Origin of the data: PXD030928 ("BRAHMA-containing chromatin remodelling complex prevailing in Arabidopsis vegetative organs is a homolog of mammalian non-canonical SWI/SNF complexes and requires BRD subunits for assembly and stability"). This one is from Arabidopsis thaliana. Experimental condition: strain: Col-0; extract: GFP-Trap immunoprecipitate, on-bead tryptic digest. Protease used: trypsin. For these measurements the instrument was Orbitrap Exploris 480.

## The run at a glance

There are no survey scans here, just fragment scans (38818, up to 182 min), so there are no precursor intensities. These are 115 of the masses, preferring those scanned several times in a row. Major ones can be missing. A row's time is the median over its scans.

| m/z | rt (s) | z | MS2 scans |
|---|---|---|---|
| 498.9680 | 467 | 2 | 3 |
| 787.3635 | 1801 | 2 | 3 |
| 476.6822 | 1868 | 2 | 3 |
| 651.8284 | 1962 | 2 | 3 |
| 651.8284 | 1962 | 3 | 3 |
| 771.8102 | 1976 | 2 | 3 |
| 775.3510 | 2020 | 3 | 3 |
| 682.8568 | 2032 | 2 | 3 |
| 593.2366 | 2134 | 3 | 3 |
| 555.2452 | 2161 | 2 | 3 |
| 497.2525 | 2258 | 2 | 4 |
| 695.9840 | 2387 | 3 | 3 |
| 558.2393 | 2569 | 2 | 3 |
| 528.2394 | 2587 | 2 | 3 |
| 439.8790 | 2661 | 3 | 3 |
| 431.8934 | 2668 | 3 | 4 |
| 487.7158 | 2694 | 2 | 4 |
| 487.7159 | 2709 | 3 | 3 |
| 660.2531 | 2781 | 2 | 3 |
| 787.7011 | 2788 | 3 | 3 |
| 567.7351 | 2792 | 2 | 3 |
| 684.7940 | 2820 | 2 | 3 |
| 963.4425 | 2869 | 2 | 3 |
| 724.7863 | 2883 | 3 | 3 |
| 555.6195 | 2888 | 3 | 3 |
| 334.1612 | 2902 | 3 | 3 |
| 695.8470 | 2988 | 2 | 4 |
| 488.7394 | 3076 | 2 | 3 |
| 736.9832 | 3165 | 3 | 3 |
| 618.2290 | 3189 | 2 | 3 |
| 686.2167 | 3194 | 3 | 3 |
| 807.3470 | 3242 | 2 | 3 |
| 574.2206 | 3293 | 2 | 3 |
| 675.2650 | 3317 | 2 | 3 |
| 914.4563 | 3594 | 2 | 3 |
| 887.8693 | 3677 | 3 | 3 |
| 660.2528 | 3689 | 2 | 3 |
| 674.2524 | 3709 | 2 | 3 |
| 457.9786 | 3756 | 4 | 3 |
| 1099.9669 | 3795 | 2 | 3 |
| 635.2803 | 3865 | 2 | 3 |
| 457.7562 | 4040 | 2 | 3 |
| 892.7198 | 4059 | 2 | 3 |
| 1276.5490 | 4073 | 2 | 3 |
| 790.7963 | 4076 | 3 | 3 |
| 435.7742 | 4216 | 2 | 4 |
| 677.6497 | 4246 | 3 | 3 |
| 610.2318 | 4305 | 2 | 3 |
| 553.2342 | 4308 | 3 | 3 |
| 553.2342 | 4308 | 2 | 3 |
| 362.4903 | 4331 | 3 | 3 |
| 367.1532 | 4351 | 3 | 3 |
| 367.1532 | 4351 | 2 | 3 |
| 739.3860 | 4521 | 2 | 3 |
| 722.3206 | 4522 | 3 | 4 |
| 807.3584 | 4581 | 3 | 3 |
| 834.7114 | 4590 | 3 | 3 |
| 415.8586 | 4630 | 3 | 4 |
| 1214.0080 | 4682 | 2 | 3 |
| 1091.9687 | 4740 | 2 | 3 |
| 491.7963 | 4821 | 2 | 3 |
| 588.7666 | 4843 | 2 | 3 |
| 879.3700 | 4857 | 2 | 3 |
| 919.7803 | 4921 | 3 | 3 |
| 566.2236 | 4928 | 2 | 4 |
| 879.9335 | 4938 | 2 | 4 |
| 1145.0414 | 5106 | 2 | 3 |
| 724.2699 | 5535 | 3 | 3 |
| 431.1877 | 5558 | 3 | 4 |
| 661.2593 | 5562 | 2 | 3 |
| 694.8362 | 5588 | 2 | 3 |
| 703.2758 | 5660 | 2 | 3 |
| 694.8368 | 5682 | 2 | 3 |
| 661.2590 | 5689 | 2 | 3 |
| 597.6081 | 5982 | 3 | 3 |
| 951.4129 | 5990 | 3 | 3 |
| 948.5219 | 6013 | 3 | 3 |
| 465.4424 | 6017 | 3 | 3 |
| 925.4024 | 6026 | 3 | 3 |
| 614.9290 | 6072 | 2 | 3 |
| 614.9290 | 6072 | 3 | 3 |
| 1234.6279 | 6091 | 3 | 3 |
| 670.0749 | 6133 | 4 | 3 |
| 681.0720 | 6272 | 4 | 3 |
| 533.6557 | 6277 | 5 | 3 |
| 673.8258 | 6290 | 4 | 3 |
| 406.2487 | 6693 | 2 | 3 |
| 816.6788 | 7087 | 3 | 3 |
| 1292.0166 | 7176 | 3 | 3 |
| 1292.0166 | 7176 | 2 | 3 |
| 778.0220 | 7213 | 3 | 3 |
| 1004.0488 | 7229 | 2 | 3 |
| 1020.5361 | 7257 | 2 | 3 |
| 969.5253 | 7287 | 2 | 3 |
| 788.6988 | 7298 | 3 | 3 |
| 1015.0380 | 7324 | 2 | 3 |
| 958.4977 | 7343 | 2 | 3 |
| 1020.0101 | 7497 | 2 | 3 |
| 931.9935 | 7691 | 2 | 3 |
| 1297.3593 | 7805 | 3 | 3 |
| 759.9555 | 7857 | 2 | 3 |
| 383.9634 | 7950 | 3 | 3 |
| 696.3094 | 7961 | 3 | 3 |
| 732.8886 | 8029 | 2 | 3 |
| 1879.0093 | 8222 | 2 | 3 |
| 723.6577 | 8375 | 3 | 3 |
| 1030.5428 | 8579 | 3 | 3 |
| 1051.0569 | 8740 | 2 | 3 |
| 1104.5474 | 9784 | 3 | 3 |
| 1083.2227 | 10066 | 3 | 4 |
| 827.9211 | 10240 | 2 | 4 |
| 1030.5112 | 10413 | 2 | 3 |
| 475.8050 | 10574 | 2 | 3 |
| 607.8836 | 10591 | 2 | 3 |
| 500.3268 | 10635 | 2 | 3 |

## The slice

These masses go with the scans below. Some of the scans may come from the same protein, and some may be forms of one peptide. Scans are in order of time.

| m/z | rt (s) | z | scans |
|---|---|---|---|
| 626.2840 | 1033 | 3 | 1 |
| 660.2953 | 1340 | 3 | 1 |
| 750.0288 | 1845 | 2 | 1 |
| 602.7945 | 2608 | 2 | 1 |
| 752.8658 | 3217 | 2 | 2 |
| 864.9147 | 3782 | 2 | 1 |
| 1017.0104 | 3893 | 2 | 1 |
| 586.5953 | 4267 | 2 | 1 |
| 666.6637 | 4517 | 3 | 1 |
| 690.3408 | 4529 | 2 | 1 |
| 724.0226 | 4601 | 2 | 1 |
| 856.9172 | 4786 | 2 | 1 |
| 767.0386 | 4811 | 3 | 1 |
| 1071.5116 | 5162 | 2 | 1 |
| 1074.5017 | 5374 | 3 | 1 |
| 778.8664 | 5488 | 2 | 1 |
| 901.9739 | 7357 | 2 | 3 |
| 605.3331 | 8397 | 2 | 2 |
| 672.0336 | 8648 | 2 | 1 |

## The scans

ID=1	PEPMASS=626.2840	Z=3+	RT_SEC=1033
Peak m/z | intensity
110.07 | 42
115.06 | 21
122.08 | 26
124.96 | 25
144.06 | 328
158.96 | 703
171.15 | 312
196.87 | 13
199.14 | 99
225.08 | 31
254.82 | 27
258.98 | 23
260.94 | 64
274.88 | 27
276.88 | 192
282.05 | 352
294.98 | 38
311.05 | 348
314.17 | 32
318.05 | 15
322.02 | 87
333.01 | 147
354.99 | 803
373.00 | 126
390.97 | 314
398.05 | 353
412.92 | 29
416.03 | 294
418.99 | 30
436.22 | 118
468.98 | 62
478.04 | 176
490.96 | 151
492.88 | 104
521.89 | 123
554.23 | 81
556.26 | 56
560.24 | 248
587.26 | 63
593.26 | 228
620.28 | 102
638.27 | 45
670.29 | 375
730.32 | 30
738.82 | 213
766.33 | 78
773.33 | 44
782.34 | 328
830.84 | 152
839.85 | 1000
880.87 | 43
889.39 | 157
Candidates: {"VVDSHSSRQDQSDSSSR": 0.99}
Interpreted peaks: 436.22 -> y4; 638.27 -> y6; 766.33 -> y7; 670.29 -> y12++; 738.82 -> y13++; 782.34 -> y14++; 521.89 -> y14+++; 839.85 -> y15++; 560.24 -> y15+++; 889.39 -> y16++; 593.26 -> y16+++; 199.14 -> b2; 314.17 -> b3; 556.26 -> b10++; 730.32 -> y13-NH3++; 773.33 -> y14-H2O++; 830.84 -> y15-H2O++; 880.87 -> y16-NH3++; 171.15 -> a2; 110.07 -> immonium H

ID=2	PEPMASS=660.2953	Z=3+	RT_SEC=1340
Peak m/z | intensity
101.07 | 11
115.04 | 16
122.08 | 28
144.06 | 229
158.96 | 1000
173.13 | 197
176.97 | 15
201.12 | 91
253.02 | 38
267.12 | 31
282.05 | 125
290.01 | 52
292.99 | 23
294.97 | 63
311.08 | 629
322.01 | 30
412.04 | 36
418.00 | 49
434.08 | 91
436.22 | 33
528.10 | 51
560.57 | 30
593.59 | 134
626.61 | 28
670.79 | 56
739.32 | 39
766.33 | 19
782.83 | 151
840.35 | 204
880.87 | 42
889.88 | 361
Candidates: {"TVVDSHSSRQ[+0.9840]DQSDSSSR": 0.80, "another sequence or form": 0.20}
Interpreted peaks: 766.33 -> y7; 670.79 -> y12++; 739.32 -> y13++; 782.83 -> y14++; 840.35 -> y15++; 560.57 -> y15+++; 889.88 -> y16++; 593.59 -> y16+++; 626.61 -> y17+++; 201.12 -> b2; 267.12 -> y5-H2O++; 880.87 -> y16-H2O++; 173.13 -> a2; 101.07 -> immonium Q

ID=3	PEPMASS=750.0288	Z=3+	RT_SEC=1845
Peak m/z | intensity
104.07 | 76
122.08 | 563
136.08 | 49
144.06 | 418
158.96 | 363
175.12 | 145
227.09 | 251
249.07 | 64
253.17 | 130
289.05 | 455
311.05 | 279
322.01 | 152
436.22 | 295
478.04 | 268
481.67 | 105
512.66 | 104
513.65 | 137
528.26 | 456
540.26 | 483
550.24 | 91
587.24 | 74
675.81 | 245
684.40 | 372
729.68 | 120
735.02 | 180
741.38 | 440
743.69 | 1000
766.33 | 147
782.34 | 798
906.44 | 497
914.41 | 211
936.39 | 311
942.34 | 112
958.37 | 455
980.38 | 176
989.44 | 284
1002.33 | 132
Candidates: {"LRTVVDSHSSRQDQSDSSSR as its M+1 isotope": 0.90}
Interpreted peaks: 175.12 -> y1; 436.22 -> y4; 766.33 -> y7; 782.34 -> y14++; 989.44 -> y18++; 684.40 -> b6; 741.38 -> b13++; 906.44 -> b16++; 253.17 -> b2-NH3; 743.69 -> p-H2O+++; 528.26 -> internal RQDQ

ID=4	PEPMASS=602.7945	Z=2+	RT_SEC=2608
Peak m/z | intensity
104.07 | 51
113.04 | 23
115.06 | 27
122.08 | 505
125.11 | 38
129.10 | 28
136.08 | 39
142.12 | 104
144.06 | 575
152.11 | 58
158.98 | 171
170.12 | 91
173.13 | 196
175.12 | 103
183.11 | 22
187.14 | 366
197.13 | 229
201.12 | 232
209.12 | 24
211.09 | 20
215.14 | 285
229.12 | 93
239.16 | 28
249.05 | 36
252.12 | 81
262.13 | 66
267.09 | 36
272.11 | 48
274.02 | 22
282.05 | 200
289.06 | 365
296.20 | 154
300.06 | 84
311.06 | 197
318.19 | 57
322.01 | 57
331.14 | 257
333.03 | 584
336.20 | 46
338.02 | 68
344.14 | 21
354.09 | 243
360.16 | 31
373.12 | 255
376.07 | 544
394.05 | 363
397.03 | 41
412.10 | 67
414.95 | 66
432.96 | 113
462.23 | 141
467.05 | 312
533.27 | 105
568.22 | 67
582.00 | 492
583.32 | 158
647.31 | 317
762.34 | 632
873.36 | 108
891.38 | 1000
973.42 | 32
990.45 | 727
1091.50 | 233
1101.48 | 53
Candidates: {"LTVEDNAEASR": 0.99}
Interpreted peaks: 175.12 -> y1; 462.23 -> y4; 533.27 -> y5; 647.31 -> y6; 762.34 -> y7; 891.38 -> y8; 990.45 -> y9; 1091.50 -> y10; 215.14 -> b2; 873.36 -> y8-H2O; 973.42 -> y9-NH3; 197.13 -> b2-H2O; 296.20 -> b3-H2O; 344.14 -> internal VED

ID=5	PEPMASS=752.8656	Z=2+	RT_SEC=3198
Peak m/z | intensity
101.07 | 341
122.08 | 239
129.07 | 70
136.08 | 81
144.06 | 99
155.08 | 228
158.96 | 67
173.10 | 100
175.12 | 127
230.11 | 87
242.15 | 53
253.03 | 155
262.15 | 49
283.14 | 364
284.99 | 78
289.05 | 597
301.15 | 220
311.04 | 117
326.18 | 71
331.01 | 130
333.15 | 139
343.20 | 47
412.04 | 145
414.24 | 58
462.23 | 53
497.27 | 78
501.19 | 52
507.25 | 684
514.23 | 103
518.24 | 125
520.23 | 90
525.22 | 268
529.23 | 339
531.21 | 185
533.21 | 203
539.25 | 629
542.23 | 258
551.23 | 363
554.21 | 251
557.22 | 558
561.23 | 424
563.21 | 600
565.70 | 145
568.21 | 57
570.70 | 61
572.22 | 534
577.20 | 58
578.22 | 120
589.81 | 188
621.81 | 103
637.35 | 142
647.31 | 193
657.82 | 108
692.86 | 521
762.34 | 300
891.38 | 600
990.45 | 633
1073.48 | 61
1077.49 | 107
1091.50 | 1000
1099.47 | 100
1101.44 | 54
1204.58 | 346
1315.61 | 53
Relative to scan 4, the neutral mass is about 300.14 Da heavier. Shared peaks include scan 4's y1, y4, y6, y7, y8, y9 and y10.
Candidates: {"ATQLTVEDNAEASR": 0.99}
Interpreted peaks: 175.12 -> y1; 262.15 -> y2; 462.23 -> y4; 647.31 -> y6; 762.34 -> y7; 891.38 -> y8; 990.45 -> y9; 1091.50 -> y10; 1204.58 -> y11; 301.15 -> b3; 414.24 -> b4; 1073.48 -> y10-H2O; 1315.61 -> y12-NH3; 657.82 -> y12-H2O++; 155.08 -> b2-H2O; 283.14 -> b3-H2O; 497.27 -> b5-H2O; 343.20 -> internal TQL; 101.07 -> immonium Q

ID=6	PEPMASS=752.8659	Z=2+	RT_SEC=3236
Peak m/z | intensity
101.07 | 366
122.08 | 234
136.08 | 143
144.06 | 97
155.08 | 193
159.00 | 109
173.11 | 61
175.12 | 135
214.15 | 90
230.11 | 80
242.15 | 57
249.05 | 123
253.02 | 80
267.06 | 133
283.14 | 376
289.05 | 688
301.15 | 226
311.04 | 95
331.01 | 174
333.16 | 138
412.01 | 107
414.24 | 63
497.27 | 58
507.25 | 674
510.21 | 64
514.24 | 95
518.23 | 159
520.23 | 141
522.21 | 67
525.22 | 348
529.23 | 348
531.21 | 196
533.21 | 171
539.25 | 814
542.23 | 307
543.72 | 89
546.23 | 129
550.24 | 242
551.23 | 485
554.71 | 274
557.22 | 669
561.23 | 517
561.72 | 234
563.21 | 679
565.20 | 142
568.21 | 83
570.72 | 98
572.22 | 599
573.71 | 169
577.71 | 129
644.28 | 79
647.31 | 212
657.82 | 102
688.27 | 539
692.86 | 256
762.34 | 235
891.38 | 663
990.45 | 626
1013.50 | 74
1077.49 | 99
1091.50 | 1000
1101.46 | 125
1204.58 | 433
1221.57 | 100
Same precursor as scan 5. Shared peaks include scan 5's b4, y1, y6, y7, y8, y9, y10 and y11.
Candidates: {"ATQLTVEDNAEASR": 0.99}
Interpreted peaks: 175.12 -> y1; 647.31 -> y6; 762.34 -> y7; 891.38 -> y8; 990.45 -> y9; 1091.50 -> y10; 1204.58 -> y11; 301.15 -> b3; 414.24 -> b4; 657.82 -> y12-H2O++; 283.14 -> b3-H2O; 497.27 -> b5-H2O; 101.07 -> immonium Q

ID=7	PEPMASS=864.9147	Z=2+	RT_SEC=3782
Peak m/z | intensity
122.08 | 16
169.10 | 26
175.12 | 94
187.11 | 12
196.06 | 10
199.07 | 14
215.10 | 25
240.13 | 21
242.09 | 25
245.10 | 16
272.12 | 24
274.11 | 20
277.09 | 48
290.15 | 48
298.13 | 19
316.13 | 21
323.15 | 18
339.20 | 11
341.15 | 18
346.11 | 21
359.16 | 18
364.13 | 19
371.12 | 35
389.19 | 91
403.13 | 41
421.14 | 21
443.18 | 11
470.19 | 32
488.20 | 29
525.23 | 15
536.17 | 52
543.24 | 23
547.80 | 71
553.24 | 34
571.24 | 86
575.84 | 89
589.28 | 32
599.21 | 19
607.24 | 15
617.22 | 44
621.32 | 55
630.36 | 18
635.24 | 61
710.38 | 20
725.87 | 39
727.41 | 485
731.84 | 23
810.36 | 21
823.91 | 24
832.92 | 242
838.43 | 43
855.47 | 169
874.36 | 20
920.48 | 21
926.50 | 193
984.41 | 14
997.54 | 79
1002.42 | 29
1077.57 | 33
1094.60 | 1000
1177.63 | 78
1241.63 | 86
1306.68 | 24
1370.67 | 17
Candidates: {"VDGSEM[+15.9949]PAAQPLQVDR": 0.99}
Interpreted peaks: 175.12 -> y1; 290.15 -> y2; 630.36 -> y5; 727.41 -> y6; 855.47 -> y7; 926.50 -> y8; 997.54 -> y9; 1094.60 -> y10; 547.80 -> y10++; 1241.63 -> y11; 621.32 -> y11++; 1370.67 -> y12; 215.10 -> b2; 272.12 -> b3; 359.16 -> b4; 488.20 -> b5; 635.24 -> b6; 874.36 -> b9; 1002.42 -> b10; 710.38 -> y6-NH3; 1077.57 -> y10-NH3; 1177.63 -> y11-CH4SO; 1306.68 -> y12-CH4SO; 341.15 -> b4-H2O; 470.19 -> b5-H2O; 571.24 -> b6-CH4SO; 617.22 -> b6-H2O; 810.36 -> b9-CH4SO; 984.41 -> b10-H2O; 187.11 -> a2; 607.24 -> a6; 832.92 -> p-CH4SO++; 169.10 -> internal PA; 240.13 -> internal PAA; 245.10 -> internal M[+15.9949]P; 277.09 -> internal EM[+15.9949]; 316.13 -> internal M[+15.9949]PA; 339.20 -> internal QPL; 421.14 -> internal GSEM[+15.9949]

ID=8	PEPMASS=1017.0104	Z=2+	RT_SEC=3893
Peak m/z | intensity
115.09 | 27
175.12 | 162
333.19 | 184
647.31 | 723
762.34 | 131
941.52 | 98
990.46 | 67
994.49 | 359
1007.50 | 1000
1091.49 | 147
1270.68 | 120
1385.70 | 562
Candidates: {"SGRLNATQLTVEDNAEASR as its M+1 isotope": 0.90}
Interpreted peaks: 175.12 -> y1; 333.19 -> y3; 647.31 -> y6; 762.34 -> y7; 990.46 -> y9; 1091.49 -> y10; 941.52 -> b9; 1270.68 -> b12; 1385.70 -> b13; 1007.50 -> p-H2O++

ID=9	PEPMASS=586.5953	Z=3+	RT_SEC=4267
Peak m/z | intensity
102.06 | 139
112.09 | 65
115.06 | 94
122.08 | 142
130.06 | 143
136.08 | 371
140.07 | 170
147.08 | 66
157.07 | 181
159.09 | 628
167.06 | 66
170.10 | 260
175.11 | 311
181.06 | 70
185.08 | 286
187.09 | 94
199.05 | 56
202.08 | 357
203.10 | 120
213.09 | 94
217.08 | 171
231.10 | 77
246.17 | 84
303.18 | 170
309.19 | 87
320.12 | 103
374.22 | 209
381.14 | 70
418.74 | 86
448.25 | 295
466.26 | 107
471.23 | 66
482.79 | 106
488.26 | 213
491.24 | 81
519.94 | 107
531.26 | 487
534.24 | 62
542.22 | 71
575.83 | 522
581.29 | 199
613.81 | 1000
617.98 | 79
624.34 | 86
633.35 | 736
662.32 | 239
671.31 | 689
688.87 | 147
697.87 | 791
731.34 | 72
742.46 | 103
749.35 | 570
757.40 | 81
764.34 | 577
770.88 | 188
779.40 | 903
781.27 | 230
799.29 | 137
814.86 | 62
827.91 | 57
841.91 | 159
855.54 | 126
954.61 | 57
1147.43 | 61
Candidates: {"ETWDGTSPISSSNAGAR + a sodium ion in place of a proton (+21.982 Da) (site open)": 0.90}
Interpreted peaks: 303.18 -> y3; 374.22 -> y4; 488.26 -> y5; 662.32 -> y7; 749.35 -> y8; 671.31 -> y14++; 764.34 -> y15++; 814.86 -> y16++; 231.10 -> b2; 799.29 -> b7; 471.23 -> y5-NH3; 731.34 -> y8-H2O; 213.09 -> b2-H2O; 781.27 -> b7-H2O; 102.06 -> a1; 203.10 -> a2; 112.09 -> immonium R-NH3; 159.09 -> immonium W

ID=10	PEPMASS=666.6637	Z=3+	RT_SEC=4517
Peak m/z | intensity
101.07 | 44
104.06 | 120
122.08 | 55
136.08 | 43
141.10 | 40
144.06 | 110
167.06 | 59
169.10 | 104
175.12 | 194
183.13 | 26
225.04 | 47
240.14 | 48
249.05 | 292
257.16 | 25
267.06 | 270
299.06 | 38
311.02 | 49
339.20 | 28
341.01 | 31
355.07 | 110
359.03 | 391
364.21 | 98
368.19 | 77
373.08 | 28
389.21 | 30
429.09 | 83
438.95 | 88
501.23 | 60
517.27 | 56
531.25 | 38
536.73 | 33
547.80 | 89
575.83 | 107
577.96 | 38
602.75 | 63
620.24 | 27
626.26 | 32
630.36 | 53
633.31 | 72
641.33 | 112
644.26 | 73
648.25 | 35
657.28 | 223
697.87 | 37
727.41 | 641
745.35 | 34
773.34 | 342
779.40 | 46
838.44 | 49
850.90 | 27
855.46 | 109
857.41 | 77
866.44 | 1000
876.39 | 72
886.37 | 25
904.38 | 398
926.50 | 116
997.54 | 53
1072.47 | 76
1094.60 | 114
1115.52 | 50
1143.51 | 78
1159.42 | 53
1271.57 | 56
Against scan 7, the neutral mass is about 269.15 Da heavier. The peaks in common include that scan's y1, y5, y6, y7, y8, y9, y10 and y10++. Moved by the same mass: that scan's b6 to 904.38 (b8 here), b9 to 1143.51 (b11 here), b10 to 1271.57 (b12 here).
Candidates: {"ERVDGSEMPAAQPLQVDR": 0.99}
Interpreted peaks: 175.12 -> y1; 389.21 -> y3; 517.27 -> y4; 630.36 -> y5; 727.41 -> y6; 364.21 -> y6++; 855.46 -> y7; 926.50 -> y8; 997.54 -> y9; 1094.60 -> y10; 547.80 -> y10++; 773.34 -> b7; 904.38 -> b8; 501.23 -> b9++; 1072.47 -> b10; 1143.51 -> b11; 1271.57 -> b12; 838.44 -> y7-NH3; 368.19 -> b3-NH3; 886.37 -> b8-H2O; 745.35 -> a7; 876.39 -> a8; 1115.52 -> a11; 141.10 -> internal PA-CO; 169.10 -> internal PA; 339.20 -> internal QPL; 101.07 -> immonium Q

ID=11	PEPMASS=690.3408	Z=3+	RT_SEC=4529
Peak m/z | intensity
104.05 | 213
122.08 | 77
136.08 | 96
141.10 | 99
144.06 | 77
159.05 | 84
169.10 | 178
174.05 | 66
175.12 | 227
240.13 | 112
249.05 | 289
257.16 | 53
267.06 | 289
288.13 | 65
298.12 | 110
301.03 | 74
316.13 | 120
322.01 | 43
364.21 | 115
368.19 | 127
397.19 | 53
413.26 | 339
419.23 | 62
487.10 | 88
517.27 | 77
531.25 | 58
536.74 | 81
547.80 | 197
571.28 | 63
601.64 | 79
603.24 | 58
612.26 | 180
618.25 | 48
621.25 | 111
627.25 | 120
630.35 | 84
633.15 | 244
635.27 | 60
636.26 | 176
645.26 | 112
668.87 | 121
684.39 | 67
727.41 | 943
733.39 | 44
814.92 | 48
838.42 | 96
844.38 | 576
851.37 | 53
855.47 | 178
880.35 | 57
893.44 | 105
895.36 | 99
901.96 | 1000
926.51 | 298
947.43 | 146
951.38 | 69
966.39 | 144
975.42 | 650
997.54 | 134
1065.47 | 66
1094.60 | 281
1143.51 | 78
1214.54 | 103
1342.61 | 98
Against scan 10, this peptide measures about 71.03 Da heavier. The peaks in common include that scan's y5, y6, y6++, y7, y8, y9, y10 and y10++. Moved by the same mass, divided by the ion's charge: that scan's b7 to 844.38 (b8 here), b8 to 975.42 (b9 here), b9++ to 536.74 (b10++ here), b10 to 1143.51 (b11 here), b11 to 1214.54 (b12 here).
Candidates: {"AERVDGSEMPAAQPLQVDR": 0.99}
Interpreted peaks: 517.27 -> y4; 630.35 -> y5; 727.41 -> y6; 364.21 -> y6++; 855.47 -> y7; 926.51 -> y8; 997.54 -> y9; 1094.60 -> y10; 547.80 -> y10++; 571.28 -> b5; 844.38 -> b8; 975.42 -> b9; 536.74 -> b10++; 1143.51 -> b11; 1214.54 -> b12; 1342.61 -> b13; 419.23 -> y7-H2O++; 947.43 -> a9; 141.10 -> internal PA-CO; 169.10 -> internal PA; 240.13 -> internal PAA; 368.19 -> internal PAAQ; 104.05 -> immonium M

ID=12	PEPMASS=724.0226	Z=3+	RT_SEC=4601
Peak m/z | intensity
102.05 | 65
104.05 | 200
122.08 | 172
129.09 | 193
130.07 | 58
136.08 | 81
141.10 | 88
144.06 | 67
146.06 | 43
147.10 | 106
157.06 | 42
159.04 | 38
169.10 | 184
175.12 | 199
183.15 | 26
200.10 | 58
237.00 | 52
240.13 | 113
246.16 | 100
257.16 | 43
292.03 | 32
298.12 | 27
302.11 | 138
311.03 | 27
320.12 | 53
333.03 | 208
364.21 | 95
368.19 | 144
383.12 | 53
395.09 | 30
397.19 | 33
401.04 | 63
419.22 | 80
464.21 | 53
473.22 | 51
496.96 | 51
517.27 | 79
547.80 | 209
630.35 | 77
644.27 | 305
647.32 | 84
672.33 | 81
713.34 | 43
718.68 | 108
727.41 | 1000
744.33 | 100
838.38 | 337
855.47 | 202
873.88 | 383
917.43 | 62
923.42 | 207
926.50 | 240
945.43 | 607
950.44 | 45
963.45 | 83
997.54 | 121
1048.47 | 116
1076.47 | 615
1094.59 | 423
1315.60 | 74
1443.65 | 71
Compared with scan 11, the neutral mass is about 101.05 Da heavier. Shared peaks include that scan's y4, y6, y6++, y7, y8, y9, y10 and y10++. Shifted by that mass: scan 11's b5 to 672.33 (b6 here), b8 to 945.43 (b9 here), b9 to 1076.47 (b10 here), b12 to 1315.60 (b13 here), b13 to 1443.65 (b14 here).
Candidates: {"TAERVDGSEMPAAQPLQVDR": 0.99}
Interpreted peaks: 175.12 -> y1; 517.27 -> y4; 727.41 -> y6; 364.21 -> y6++; 855.47 -> y7; 926.50 -> y8; 997.54 -> y9; 1094.59 -> y10; 547.80 -> y10++; 672.33 -> b6; 945.43 -> b9; 473.22 -> b9++; 1076.47 -> b10; 1315.60 -> b13; 1443.65 -> b14; 464.21 -> b9-H2O++; 917.43 -> a9; 1048.47 -> a10; 141.10 -> internal PA-CO; 169.10 -> internal PA; 200.10 -> internal AQ; 240.13 -> internal PAA; 368.19 -> internal PAAQ; 102.05 -> immonium E; 104.05 -> immonium M

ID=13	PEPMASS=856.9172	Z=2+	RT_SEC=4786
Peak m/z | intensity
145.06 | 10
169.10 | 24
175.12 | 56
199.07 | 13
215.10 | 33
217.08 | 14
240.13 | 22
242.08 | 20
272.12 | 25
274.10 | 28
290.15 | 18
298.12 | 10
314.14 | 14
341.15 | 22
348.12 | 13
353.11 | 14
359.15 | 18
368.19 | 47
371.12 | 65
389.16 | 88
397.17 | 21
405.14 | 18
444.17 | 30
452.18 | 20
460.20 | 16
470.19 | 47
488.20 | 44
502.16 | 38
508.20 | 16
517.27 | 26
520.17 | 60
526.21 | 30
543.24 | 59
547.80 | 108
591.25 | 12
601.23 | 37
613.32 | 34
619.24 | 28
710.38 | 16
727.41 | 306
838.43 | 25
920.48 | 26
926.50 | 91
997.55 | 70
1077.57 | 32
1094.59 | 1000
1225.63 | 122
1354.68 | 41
Relative to scan 7, this peptide measures about 16.00 Da lighter. Shared peaks include scan 7's b5, y1, y2, y6, y8, y9, y10 and y10++. Moved by the same mass, divided by the ion's charge: that scan's b6 to 619.24, y11 to 1225.63, y11++ to 613.32, y12 to 1354.68.
Candidates: {"VDGSEMPAAQPLQVDR": 0.99}
Interpreted peaks: 175.12 -> y1; 290.15 -> y2; 517.27 -> y4; 727.41 -> y6; 926.50 -> y8; 997.55 -> y9; 1094.59 -> y10; 547.80 -> y10++; 1225.63 -> y11; 613.32 -> y11++; 1354.68 -> y12; 215.10 -> b2; 272.12 -> b3; 359.15 -> b4; 488.20 -> b5; 619.24 -> b6; 710.38 -> y6-NH3; 838.43 -> y7-NH3; 1077.57 -> y10-NH3; 341.15 -> b4-H2O; 470.19 -> b5-H2O; 601.23 -> b6-H2O; 460.20 -> a5; 591.25 -> a6; 145.06 -> internal GS; 169.10 -> internal PA; 199.07 -> internal SE-H2O; 217.08 -> internal SE; 240.13 -> internal PAA; 274.10 -> internal GSE; 348.12 -> internal SEM; 368.19 -> internal PAAQ; 405.14 -> internal GSEM

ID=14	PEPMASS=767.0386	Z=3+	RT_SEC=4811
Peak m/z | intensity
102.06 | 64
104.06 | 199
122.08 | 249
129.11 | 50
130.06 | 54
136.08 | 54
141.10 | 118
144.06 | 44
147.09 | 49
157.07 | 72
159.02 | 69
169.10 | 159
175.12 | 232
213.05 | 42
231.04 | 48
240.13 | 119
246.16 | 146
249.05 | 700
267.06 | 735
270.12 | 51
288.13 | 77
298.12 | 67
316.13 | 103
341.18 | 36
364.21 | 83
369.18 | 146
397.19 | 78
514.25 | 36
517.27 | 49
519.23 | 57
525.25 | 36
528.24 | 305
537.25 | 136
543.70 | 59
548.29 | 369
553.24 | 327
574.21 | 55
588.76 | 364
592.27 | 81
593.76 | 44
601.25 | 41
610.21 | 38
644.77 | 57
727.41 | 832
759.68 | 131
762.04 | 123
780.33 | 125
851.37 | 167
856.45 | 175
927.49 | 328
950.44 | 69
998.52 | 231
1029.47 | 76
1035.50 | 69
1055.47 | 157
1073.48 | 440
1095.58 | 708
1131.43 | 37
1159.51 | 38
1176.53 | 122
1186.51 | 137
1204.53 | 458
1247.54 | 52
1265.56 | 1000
Relative to scan 12, the neutral mass is about 129.05 Da heavier. The peaks in common include scan 12's y4, y6 and y6++.
Candidates: {"QTAERVDGSEMPAAQ[+0.9840]PLQVDR": 0.90}
Interpreted peaks: 517.27 -> y4; 727.41 -> y6; 364.21 -> y6++; 856.45 -> y7; 927.49 -> y8; 998.52 -> y9; 1095.58 -> y10; 548.29 -> y10++; 1035.50 -> y19++; 1073.48 -> b10; 537.25 -> b10++; 1204.53 -> b11; 1055.47 -> b10-H2O; 528.24 -> b10-H2O++; 1186.51 -> b11-H2O; 593.76 -> b11-H2O++; 1176.53 -> a11; 141.10 -> internal PA-CO; 169.10 -> internal PA; 240.13 -> internal PAA; 369.18 -> internal PAAQ[+0.9840]; 102.06 -> immonium E

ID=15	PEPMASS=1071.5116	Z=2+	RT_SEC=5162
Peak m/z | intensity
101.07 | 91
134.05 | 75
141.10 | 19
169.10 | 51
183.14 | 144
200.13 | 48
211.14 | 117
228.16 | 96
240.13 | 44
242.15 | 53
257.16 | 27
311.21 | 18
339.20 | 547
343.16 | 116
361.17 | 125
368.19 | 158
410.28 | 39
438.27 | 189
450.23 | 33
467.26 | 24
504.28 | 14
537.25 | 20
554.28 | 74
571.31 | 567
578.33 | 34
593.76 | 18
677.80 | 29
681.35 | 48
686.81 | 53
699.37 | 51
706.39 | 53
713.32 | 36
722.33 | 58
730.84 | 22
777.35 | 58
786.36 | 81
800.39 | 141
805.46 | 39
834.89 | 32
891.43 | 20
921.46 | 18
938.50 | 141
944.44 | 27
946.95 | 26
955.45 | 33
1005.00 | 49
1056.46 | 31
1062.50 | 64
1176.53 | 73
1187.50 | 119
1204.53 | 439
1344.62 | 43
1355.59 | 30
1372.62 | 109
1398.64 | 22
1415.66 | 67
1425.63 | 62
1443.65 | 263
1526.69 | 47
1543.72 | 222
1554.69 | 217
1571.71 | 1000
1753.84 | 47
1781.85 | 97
Relative to scan 14, the neutral mass is about 157.09 Da lighter. Recurring here: that scan's b10++ and b11. Shifted by that mass: that scan's y7 to 699.37 (y6 here), y10 to 938.50 (y9 here).
Candidates: {"QTAERVDGSEMPAAQPLQVD": 0.99}
Interpreted peaks: 134.05 -> y1; 361.17 -> y3; 571.31 -> y5; 699.37 -> y6; 938.50 -> y9; 800.39 -> b7; 944.44 -> b9; 537.25 -> b10++; 1204.53 -> b11; 1372.62 -> b13; 686.81 -> b13++; 1443.65 -> b14; 722.33 -> b14++; 1571.71 -> b15; 786.36 -> b15++; 834.89 -> b16++; 1781.85 -> b17; 891.43 -> b17++; 955.45 -> b18++; 1005.00 -> b19++; 343.16 -> y3-H2O; 554.28 -> y5-NH3; 681.35 -> y6-H2O; 921.46 -> y9-NH3; 1056.46 -> b10-NH3; 1187.50 -> b11-NH3; 593.76 -> b11-H2O++; 1355.59 -> b13-NH3; 677.80 -> b13-H2O++; 713.32 -> b14-H2O++; 1554.69 -> b15-NH3; 777.35 -> b15-H2O++; 946.95 -> b18-NH3++; 101.07 -> a1; 1176.53 -> a11; 1344.62 -> a13; 1415.66 -> a14; 1543.72 -> a15; 1062.50 -> p-H2O++; 141.10 -> internal PA-CO; 169.10 -> internal PA; 240.13 -> internal PAA; 242.15 -> internal LQ; 339.20 -> internal QPL; 368.19 -> internal PAAQ; 438.27 -> internal PLQV; 467.26 -> internal QPLQ; 578.33 -> internal PAAQPL

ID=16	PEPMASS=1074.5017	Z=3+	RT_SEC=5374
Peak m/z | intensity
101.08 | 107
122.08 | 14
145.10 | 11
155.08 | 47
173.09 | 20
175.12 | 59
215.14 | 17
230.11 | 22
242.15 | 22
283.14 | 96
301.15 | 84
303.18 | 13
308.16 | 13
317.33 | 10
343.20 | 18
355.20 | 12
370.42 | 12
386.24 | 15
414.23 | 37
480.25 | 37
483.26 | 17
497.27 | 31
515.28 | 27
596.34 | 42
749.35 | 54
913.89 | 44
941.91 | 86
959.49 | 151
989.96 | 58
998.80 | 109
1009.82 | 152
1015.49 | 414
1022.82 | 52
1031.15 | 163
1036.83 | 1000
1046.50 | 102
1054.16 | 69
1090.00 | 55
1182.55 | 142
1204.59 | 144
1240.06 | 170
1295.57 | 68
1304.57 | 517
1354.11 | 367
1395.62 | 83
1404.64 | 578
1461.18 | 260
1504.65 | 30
Relative to scan 6, the neutral mass is about 1716.77 Da heavier. Shared peaks include scan 6's b3, b4 and y1.
Candidates: {"ATQLTVEDNAEASRETWDGTSPISSSNAGAR": 0.90}
Interpreted peaks: 175.12 -> y1; 303.18 -> y3; 749.35 -> y8; 959.49 -> y10; 480.25 -> y10++; 1204.59 -> y13; 989.96 -> y19++; 1090.00 -> y21++; 1182.55 -> y23++; 1240.06 -> y24++; 1304.57 -> y25++; 1354.11 -> y26++; 1404.64 -> y27++; 1461.18 -> y28++; 173.09 -> b2; 301.15 -> b3; 414.23 -> b4; 515.28 -> b5; 1295.57 -> y25-H2O++; 1395.62 -> y27-H2O++; 155.08 -> b2-H2O; 283.14 -> b3-H2O; 497.27 -> b5-H2O; 596.34 -> b6-H2O; 145.10 -> a2; 386.24 -> a4; 215.14 -> internal LT; 230.11 -> internal TQ; 242.15 -> internal QL; 343.20 -> internal TQL

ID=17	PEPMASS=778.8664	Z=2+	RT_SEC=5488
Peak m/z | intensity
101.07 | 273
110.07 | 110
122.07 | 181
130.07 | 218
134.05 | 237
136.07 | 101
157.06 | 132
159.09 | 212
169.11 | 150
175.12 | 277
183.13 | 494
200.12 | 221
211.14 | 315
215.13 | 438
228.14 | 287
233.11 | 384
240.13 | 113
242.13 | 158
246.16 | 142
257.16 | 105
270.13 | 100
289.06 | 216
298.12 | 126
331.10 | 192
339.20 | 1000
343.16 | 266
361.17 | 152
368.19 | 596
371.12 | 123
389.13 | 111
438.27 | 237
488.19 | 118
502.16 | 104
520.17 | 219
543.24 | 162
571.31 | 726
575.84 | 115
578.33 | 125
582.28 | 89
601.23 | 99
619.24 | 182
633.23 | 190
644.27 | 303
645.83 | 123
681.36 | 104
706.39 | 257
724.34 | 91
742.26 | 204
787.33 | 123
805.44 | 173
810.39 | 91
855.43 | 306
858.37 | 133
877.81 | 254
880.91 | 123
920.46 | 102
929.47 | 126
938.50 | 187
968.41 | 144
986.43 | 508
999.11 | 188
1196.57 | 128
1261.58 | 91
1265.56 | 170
Relative to scan 13, this peptide measures about 156.10 Da lighter. Recurring here: scan 13's b5 and b6. Moved by the same mass: scan 13's y2 to 134.05 (y1 here), y4 to 361.17 (y3 here), y6 to 571.31 (y5 here), y10 to 938.50 (y9 here).
Candidates: {"VDGSEMPAAQPLQVD": 0.99}
Interpreted peaks: 134.05 -> y1; 233.11 -> y2; 361.17 -> y3; 571.31 -> y5; 938.50 -> y9; 488.19 -> b5; 619.24 -> b6; 787.33 -> b8; 858.37 -> b9; 986.43 -> b10; 1196.57 -> b12; 343.16 -> y3-H2O; 681.36 -> y6-H2O; 601.23 -> b6-H2O; 968.41 -> b10-H2O; 240.13 -> internal PAA; 339.20 -> internal QPL; 368.19 -> internal PAAQ; 389.13 -> internal DGSE; 438.27 -> internal PLQV; 578.33 -> internal PAAQPL; 101.07 -> immonium Q

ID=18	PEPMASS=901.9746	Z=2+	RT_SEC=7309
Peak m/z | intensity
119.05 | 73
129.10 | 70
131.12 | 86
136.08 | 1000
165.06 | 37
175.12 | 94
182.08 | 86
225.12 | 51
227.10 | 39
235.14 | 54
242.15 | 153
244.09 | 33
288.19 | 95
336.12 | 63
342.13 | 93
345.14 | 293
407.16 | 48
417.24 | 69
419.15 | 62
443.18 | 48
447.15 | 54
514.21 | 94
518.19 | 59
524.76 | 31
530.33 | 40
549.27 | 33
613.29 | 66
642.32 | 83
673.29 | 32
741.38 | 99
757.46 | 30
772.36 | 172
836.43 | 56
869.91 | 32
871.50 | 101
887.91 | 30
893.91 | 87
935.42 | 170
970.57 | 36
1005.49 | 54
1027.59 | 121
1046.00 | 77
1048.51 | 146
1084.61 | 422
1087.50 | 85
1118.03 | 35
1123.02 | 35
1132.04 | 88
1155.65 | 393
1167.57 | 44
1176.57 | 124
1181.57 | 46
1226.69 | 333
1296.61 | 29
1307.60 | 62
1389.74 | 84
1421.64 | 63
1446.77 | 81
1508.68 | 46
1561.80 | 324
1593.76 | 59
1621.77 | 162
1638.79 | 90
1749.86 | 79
Candidates: {"IQN[+0.9840]GYAAGGVNNLLELR": 0.90}
Interpreted peaks: 530.33 -> y4; 757.46 -> y6; 871.50 -> y7; 970.57 -> y8; 1027.59 -> y9; 1084.61 -> y10; 1155.65 -> y11; 1226.69 -> y12; 1389.74 -> y13; 1446.77 -> y14; 1561.80 -> y15; 242.15 -> b2; 836.43 -> y16-H2O++; 225.12 -> b2-NH3; 244.09 -> internal QN[+0.9840]; 336.12 -> internal N[+0.9840]GY; 407.16 -> internal N[+0.9840]GYA; 136.08 -> immonium Y

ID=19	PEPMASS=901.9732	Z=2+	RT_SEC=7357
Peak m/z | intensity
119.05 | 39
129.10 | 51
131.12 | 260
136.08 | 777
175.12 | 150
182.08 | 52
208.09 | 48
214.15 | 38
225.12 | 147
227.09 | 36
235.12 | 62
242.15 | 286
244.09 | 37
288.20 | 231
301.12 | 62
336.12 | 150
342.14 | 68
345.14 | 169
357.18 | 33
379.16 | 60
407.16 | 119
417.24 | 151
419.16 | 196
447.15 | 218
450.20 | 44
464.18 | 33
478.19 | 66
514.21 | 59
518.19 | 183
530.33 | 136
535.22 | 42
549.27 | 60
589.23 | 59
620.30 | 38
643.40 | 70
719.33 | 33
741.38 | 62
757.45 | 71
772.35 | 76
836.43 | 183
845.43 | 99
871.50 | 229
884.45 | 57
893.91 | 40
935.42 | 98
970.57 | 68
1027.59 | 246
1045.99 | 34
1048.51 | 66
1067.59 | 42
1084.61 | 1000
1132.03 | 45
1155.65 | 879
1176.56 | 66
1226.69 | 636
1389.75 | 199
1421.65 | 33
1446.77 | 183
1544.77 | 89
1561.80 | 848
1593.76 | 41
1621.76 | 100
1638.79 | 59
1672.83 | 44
Same precursor as scan 18. The peaks in common include scan 18's y8, y9, y10, y11, y12, y13, y14 and y15.
Candidates: {"IQN[+0.9840]GYAAGGVNNLLELR": 0.99}
Interpreted peaks: 175.12 -> y1; 288.20 -> y2; 417.24 -> y3; 530.33 -> y4; 757.45 -> y6; 871.50 -> y7; 970.57 -> y8; 1027.59 -> y9; 1084.61 -> y10; 1155.65 -> y11; 1226.69 -> y12; 1389.75 -> y13; 1446.77 -> y14; 1561.80 -> y15; 845.43 -> y16++; 242.15 -> b2; 357.18 -> b3; 719.33 -> b7; 1067.59 -> y10-NH3; 1544.77 -> y15-NH3; 1672.83 -> y16-NH3; 836.43 -> y16-H2O++; 225.12 -> b2-NH3; 301.12 -> internal QN[+0.9840]G; 336.12 -> internal N[+0.9840]GY; 407.16 -> internal N[+0.9840]GYA; 464.18 -> internal QN[+0.9840]GY; 136.08 -> immonium Y

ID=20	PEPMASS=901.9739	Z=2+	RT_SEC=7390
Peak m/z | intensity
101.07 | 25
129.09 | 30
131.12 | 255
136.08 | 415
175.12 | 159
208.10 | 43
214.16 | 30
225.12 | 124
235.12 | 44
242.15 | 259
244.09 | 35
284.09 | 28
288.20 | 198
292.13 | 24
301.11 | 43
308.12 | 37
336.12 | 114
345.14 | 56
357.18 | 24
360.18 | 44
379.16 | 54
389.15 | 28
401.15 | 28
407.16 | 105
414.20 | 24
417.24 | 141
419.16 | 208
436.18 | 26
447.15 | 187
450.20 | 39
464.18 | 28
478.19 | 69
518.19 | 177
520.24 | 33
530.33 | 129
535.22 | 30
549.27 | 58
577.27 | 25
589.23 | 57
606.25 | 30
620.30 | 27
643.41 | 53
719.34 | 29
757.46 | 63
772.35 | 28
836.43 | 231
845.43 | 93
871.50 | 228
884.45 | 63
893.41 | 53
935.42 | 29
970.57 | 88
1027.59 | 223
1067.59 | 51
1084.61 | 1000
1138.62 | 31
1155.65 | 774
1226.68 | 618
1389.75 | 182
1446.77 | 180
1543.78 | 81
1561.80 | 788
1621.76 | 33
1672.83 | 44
The same precursor as scan 19. The peaks in common include scan 19's y9, y10, y11, y12, y13, y14, y15 and y16++.
Candidates: {"IQN[+0.9840]GYAAGGVNNLLELR": 0.99}
Interpreted peaks: 175.12 -> y1; 288.20 -> y2; 417.24 -> y3; 530.33 -> y4; 643.41 -> y5; 757.46 -> y6; 871.50 -> y7; 970.57 -> y8; 1027.59 -> y9; 1084.61 -> y10; 1155.65 -> y11; 1226.68 -> y12; 1389.75 -> y13; 1446.77 -> y14; 1561.80 -> y15; 845.43 -> y16++; 242.15 -> b2; 357.18 -> b3; 414.20 -> b4; 577.27 -> b5; 719.34 -> b7; 1067.59 -> y10-NH3; 1138.62 -> y11-NH3; 1543.78 -> y15-H2O; 1672.83 -> y16-NH3; 836.43 -> y16-H2O++; 225.12 -> b2-NH3; 214.16 -> a2; 549.27 -> a5; 292.13 -> internal GYA; 301.11 -> internal QN[+0.9840]G; 336.12 -> internal N[+0.9840]GY; 407.16 -> internal N[+0.9840]GYA; 464.18 -> internal QN[+0.9840]GY; 101.07 -> immonium Q; 136.08 -> immonium Y

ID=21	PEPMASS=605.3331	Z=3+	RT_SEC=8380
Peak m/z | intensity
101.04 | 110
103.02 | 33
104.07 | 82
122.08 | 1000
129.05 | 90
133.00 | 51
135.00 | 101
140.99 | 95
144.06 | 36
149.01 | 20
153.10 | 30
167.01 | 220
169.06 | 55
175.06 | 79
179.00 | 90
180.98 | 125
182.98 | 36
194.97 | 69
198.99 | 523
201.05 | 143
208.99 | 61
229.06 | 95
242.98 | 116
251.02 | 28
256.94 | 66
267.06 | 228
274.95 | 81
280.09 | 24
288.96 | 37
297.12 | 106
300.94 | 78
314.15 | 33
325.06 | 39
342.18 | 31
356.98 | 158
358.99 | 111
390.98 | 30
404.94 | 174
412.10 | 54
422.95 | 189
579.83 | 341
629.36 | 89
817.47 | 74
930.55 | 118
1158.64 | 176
Candidates: {"EGQQIVPMLTNLWKR as its M+1 isotope": 0.85, "another sequence or form": 0.15}
Interpreted peaks: 817.47 -> y6; 930.55 -> y7; 1158.64 -> y9; 579.83 -> y9++; 629.36 -> y10++; 169.06 -> b2-H2O; 297.12 -> b3-H2O

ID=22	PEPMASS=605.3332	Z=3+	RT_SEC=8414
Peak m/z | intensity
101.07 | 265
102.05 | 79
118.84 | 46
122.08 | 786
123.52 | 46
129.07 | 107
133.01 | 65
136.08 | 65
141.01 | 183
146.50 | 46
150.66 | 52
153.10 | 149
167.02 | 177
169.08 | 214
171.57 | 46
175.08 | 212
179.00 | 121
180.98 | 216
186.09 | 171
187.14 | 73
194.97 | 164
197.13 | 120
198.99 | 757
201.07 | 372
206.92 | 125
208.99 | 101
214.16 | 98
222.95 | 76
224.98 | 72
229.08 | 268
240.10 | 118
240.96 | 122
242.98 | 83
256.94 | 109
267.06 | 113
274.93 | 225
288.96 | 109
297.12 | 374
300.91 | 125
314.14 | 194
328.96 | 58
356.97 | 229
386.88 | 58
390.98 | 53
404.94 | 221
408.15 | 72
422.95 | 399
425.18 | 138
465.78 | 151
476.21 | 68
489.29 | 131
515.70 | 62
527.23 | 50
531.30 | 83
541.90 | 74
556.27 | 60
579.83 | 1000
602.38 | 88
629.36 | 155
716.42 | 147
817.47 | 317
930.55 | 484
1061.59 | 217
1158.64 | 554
Candidates: {"EGQQIVPMLTNLWKR as its M+1 isotope": 0.99}
Interpreted peaks: 489.29 -> y3; 602.38 -> y4; 716.42 -> y5; 817.47 -> y6; 930.55 -> y7; 465.78 -> y7++; 1061.59 -> y8; 531.30 -> y8++; 1158.64 -> y9; 579.83 -> y9++; 629.36 -> y10++; 556.27 -> b5; 297.12 -> b3-H2O; 425.18 -> b4-H2O; 314.14 -> internal GQQ; 101.07 -> immonium Q

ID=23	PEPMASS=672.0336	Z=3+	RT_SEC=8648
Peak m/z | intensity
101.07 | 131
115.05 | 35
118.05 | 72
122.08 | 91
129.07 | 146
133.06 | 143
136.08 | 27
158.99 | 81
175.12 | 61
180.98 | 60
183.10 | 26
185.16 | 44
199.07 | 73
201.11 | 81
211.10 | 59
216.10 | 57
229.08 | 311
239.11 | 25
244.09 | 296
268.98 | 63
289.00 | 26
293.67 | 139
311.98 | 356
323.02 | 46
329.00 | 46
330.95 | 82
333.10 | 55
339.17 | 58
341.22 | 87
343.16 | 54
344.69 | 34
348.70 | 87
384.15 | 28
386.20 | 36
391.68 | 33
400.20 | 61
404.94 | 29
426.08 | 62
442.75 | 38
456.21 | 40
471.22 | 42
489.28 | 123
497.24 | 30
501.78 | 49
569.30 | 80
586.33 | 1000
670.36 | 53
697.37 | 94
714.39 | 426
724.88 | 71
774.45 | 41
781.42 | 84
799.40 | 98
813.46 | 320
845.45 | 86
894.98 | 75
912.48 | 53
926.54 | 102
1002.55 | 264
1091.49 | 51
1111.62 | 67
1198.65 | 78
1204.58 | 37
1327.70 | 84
Candidates: {"IDKEGQQIVPMLTNLWK as its M+1 isotope": 0.45, "another sequence or form": 0.55}
Interpreted peaks: 774.45 -> y6; 1002.55 -> y8; 501.78 -> y8++; 799.40 -> b7; 400.20 -> b7++; 912.48 -> b8; 101.07 -> immonium Q

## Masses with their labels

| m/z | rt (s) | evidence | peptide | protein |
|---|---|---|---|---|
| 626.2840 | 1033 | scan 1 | VVDSHSSRQDQSDSSSR | BRM |
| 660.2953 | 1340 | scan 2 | TVVDSHSSRQ[+0.9840]DQSDSSSR (uncertain) | BRM, if the peptide is right |
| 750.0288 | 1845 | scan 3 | LRTVVDSHSSRQDQSDSSSR as its M+1 isotope | BRM |
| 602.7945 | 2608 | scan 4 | LTVEDNAEASR | BRM |
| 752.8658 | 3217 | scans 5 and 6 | ATQLTVEDNAEASR | BRM |
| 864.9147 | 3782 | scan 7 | VDGSEM[+15.9949]PAAQPLQVDR | BRM |
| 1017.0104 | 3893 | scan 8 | SGRLNATQLTVEDNAEASR as its M+1 isotope | BRM |
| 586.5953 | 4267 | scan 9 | ETWDGTSPISSSNAGAR with a sodium ion in place of a proton (+21.982 Da); the site is not settled | BRM |
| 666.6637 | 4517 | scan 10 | ERVDGSEMPAAQPLQVDR | BRM |
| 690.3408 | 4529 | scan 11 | AERVDGSEMPAAQPLQVDR | BRM |
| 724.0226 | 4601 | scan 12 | TAERVDGSEMPAAQPLQVDR | BRM |
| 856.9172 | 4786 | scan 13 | VDGSEMPAAQPLQVDR | BRM |
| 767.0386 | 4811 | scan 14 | QTAERVDGSEMPAAQ[+0.9840]PLQVDR | BRM |
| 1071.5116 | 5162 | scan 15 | QTAERVDGSEMPAAQPLQVD | BRM |
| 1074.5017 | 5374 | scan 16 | ATQLTVEDNAEASRETWDGTSPISSSNAGAR | BRM |
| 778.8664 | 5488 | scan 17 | VDGSEMPAAQPLQVD | BRM |
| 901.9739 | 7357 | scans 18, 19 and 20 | IQN[+0.9840]GYAAGGVNNLLELR | BRM |
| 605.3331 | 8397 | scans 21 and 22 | EGQQIVPMLTNLWKR as its M+1 isotope | BRM |
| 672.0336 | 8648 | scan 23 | IDKEGQQIVPMLTNLWK as its M+1 isotope (only a guess) | BRM, if the peptide is right |

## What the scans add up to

- Scans 1, 3, 4, 5, 6, 7, 8, 9, 10, 11, 12, 13, 14, 15, 16, 17, 18, 19, 20, 21 and 22: 16 peptides of ATP-dependent helicase BRM (BRM, Q6EVK6). These scans cover residues 1793-1813, 1819-1838, 1860-1895 and 1918-1949 of its 2193 residues. Scans 2 and 23 may belong here too.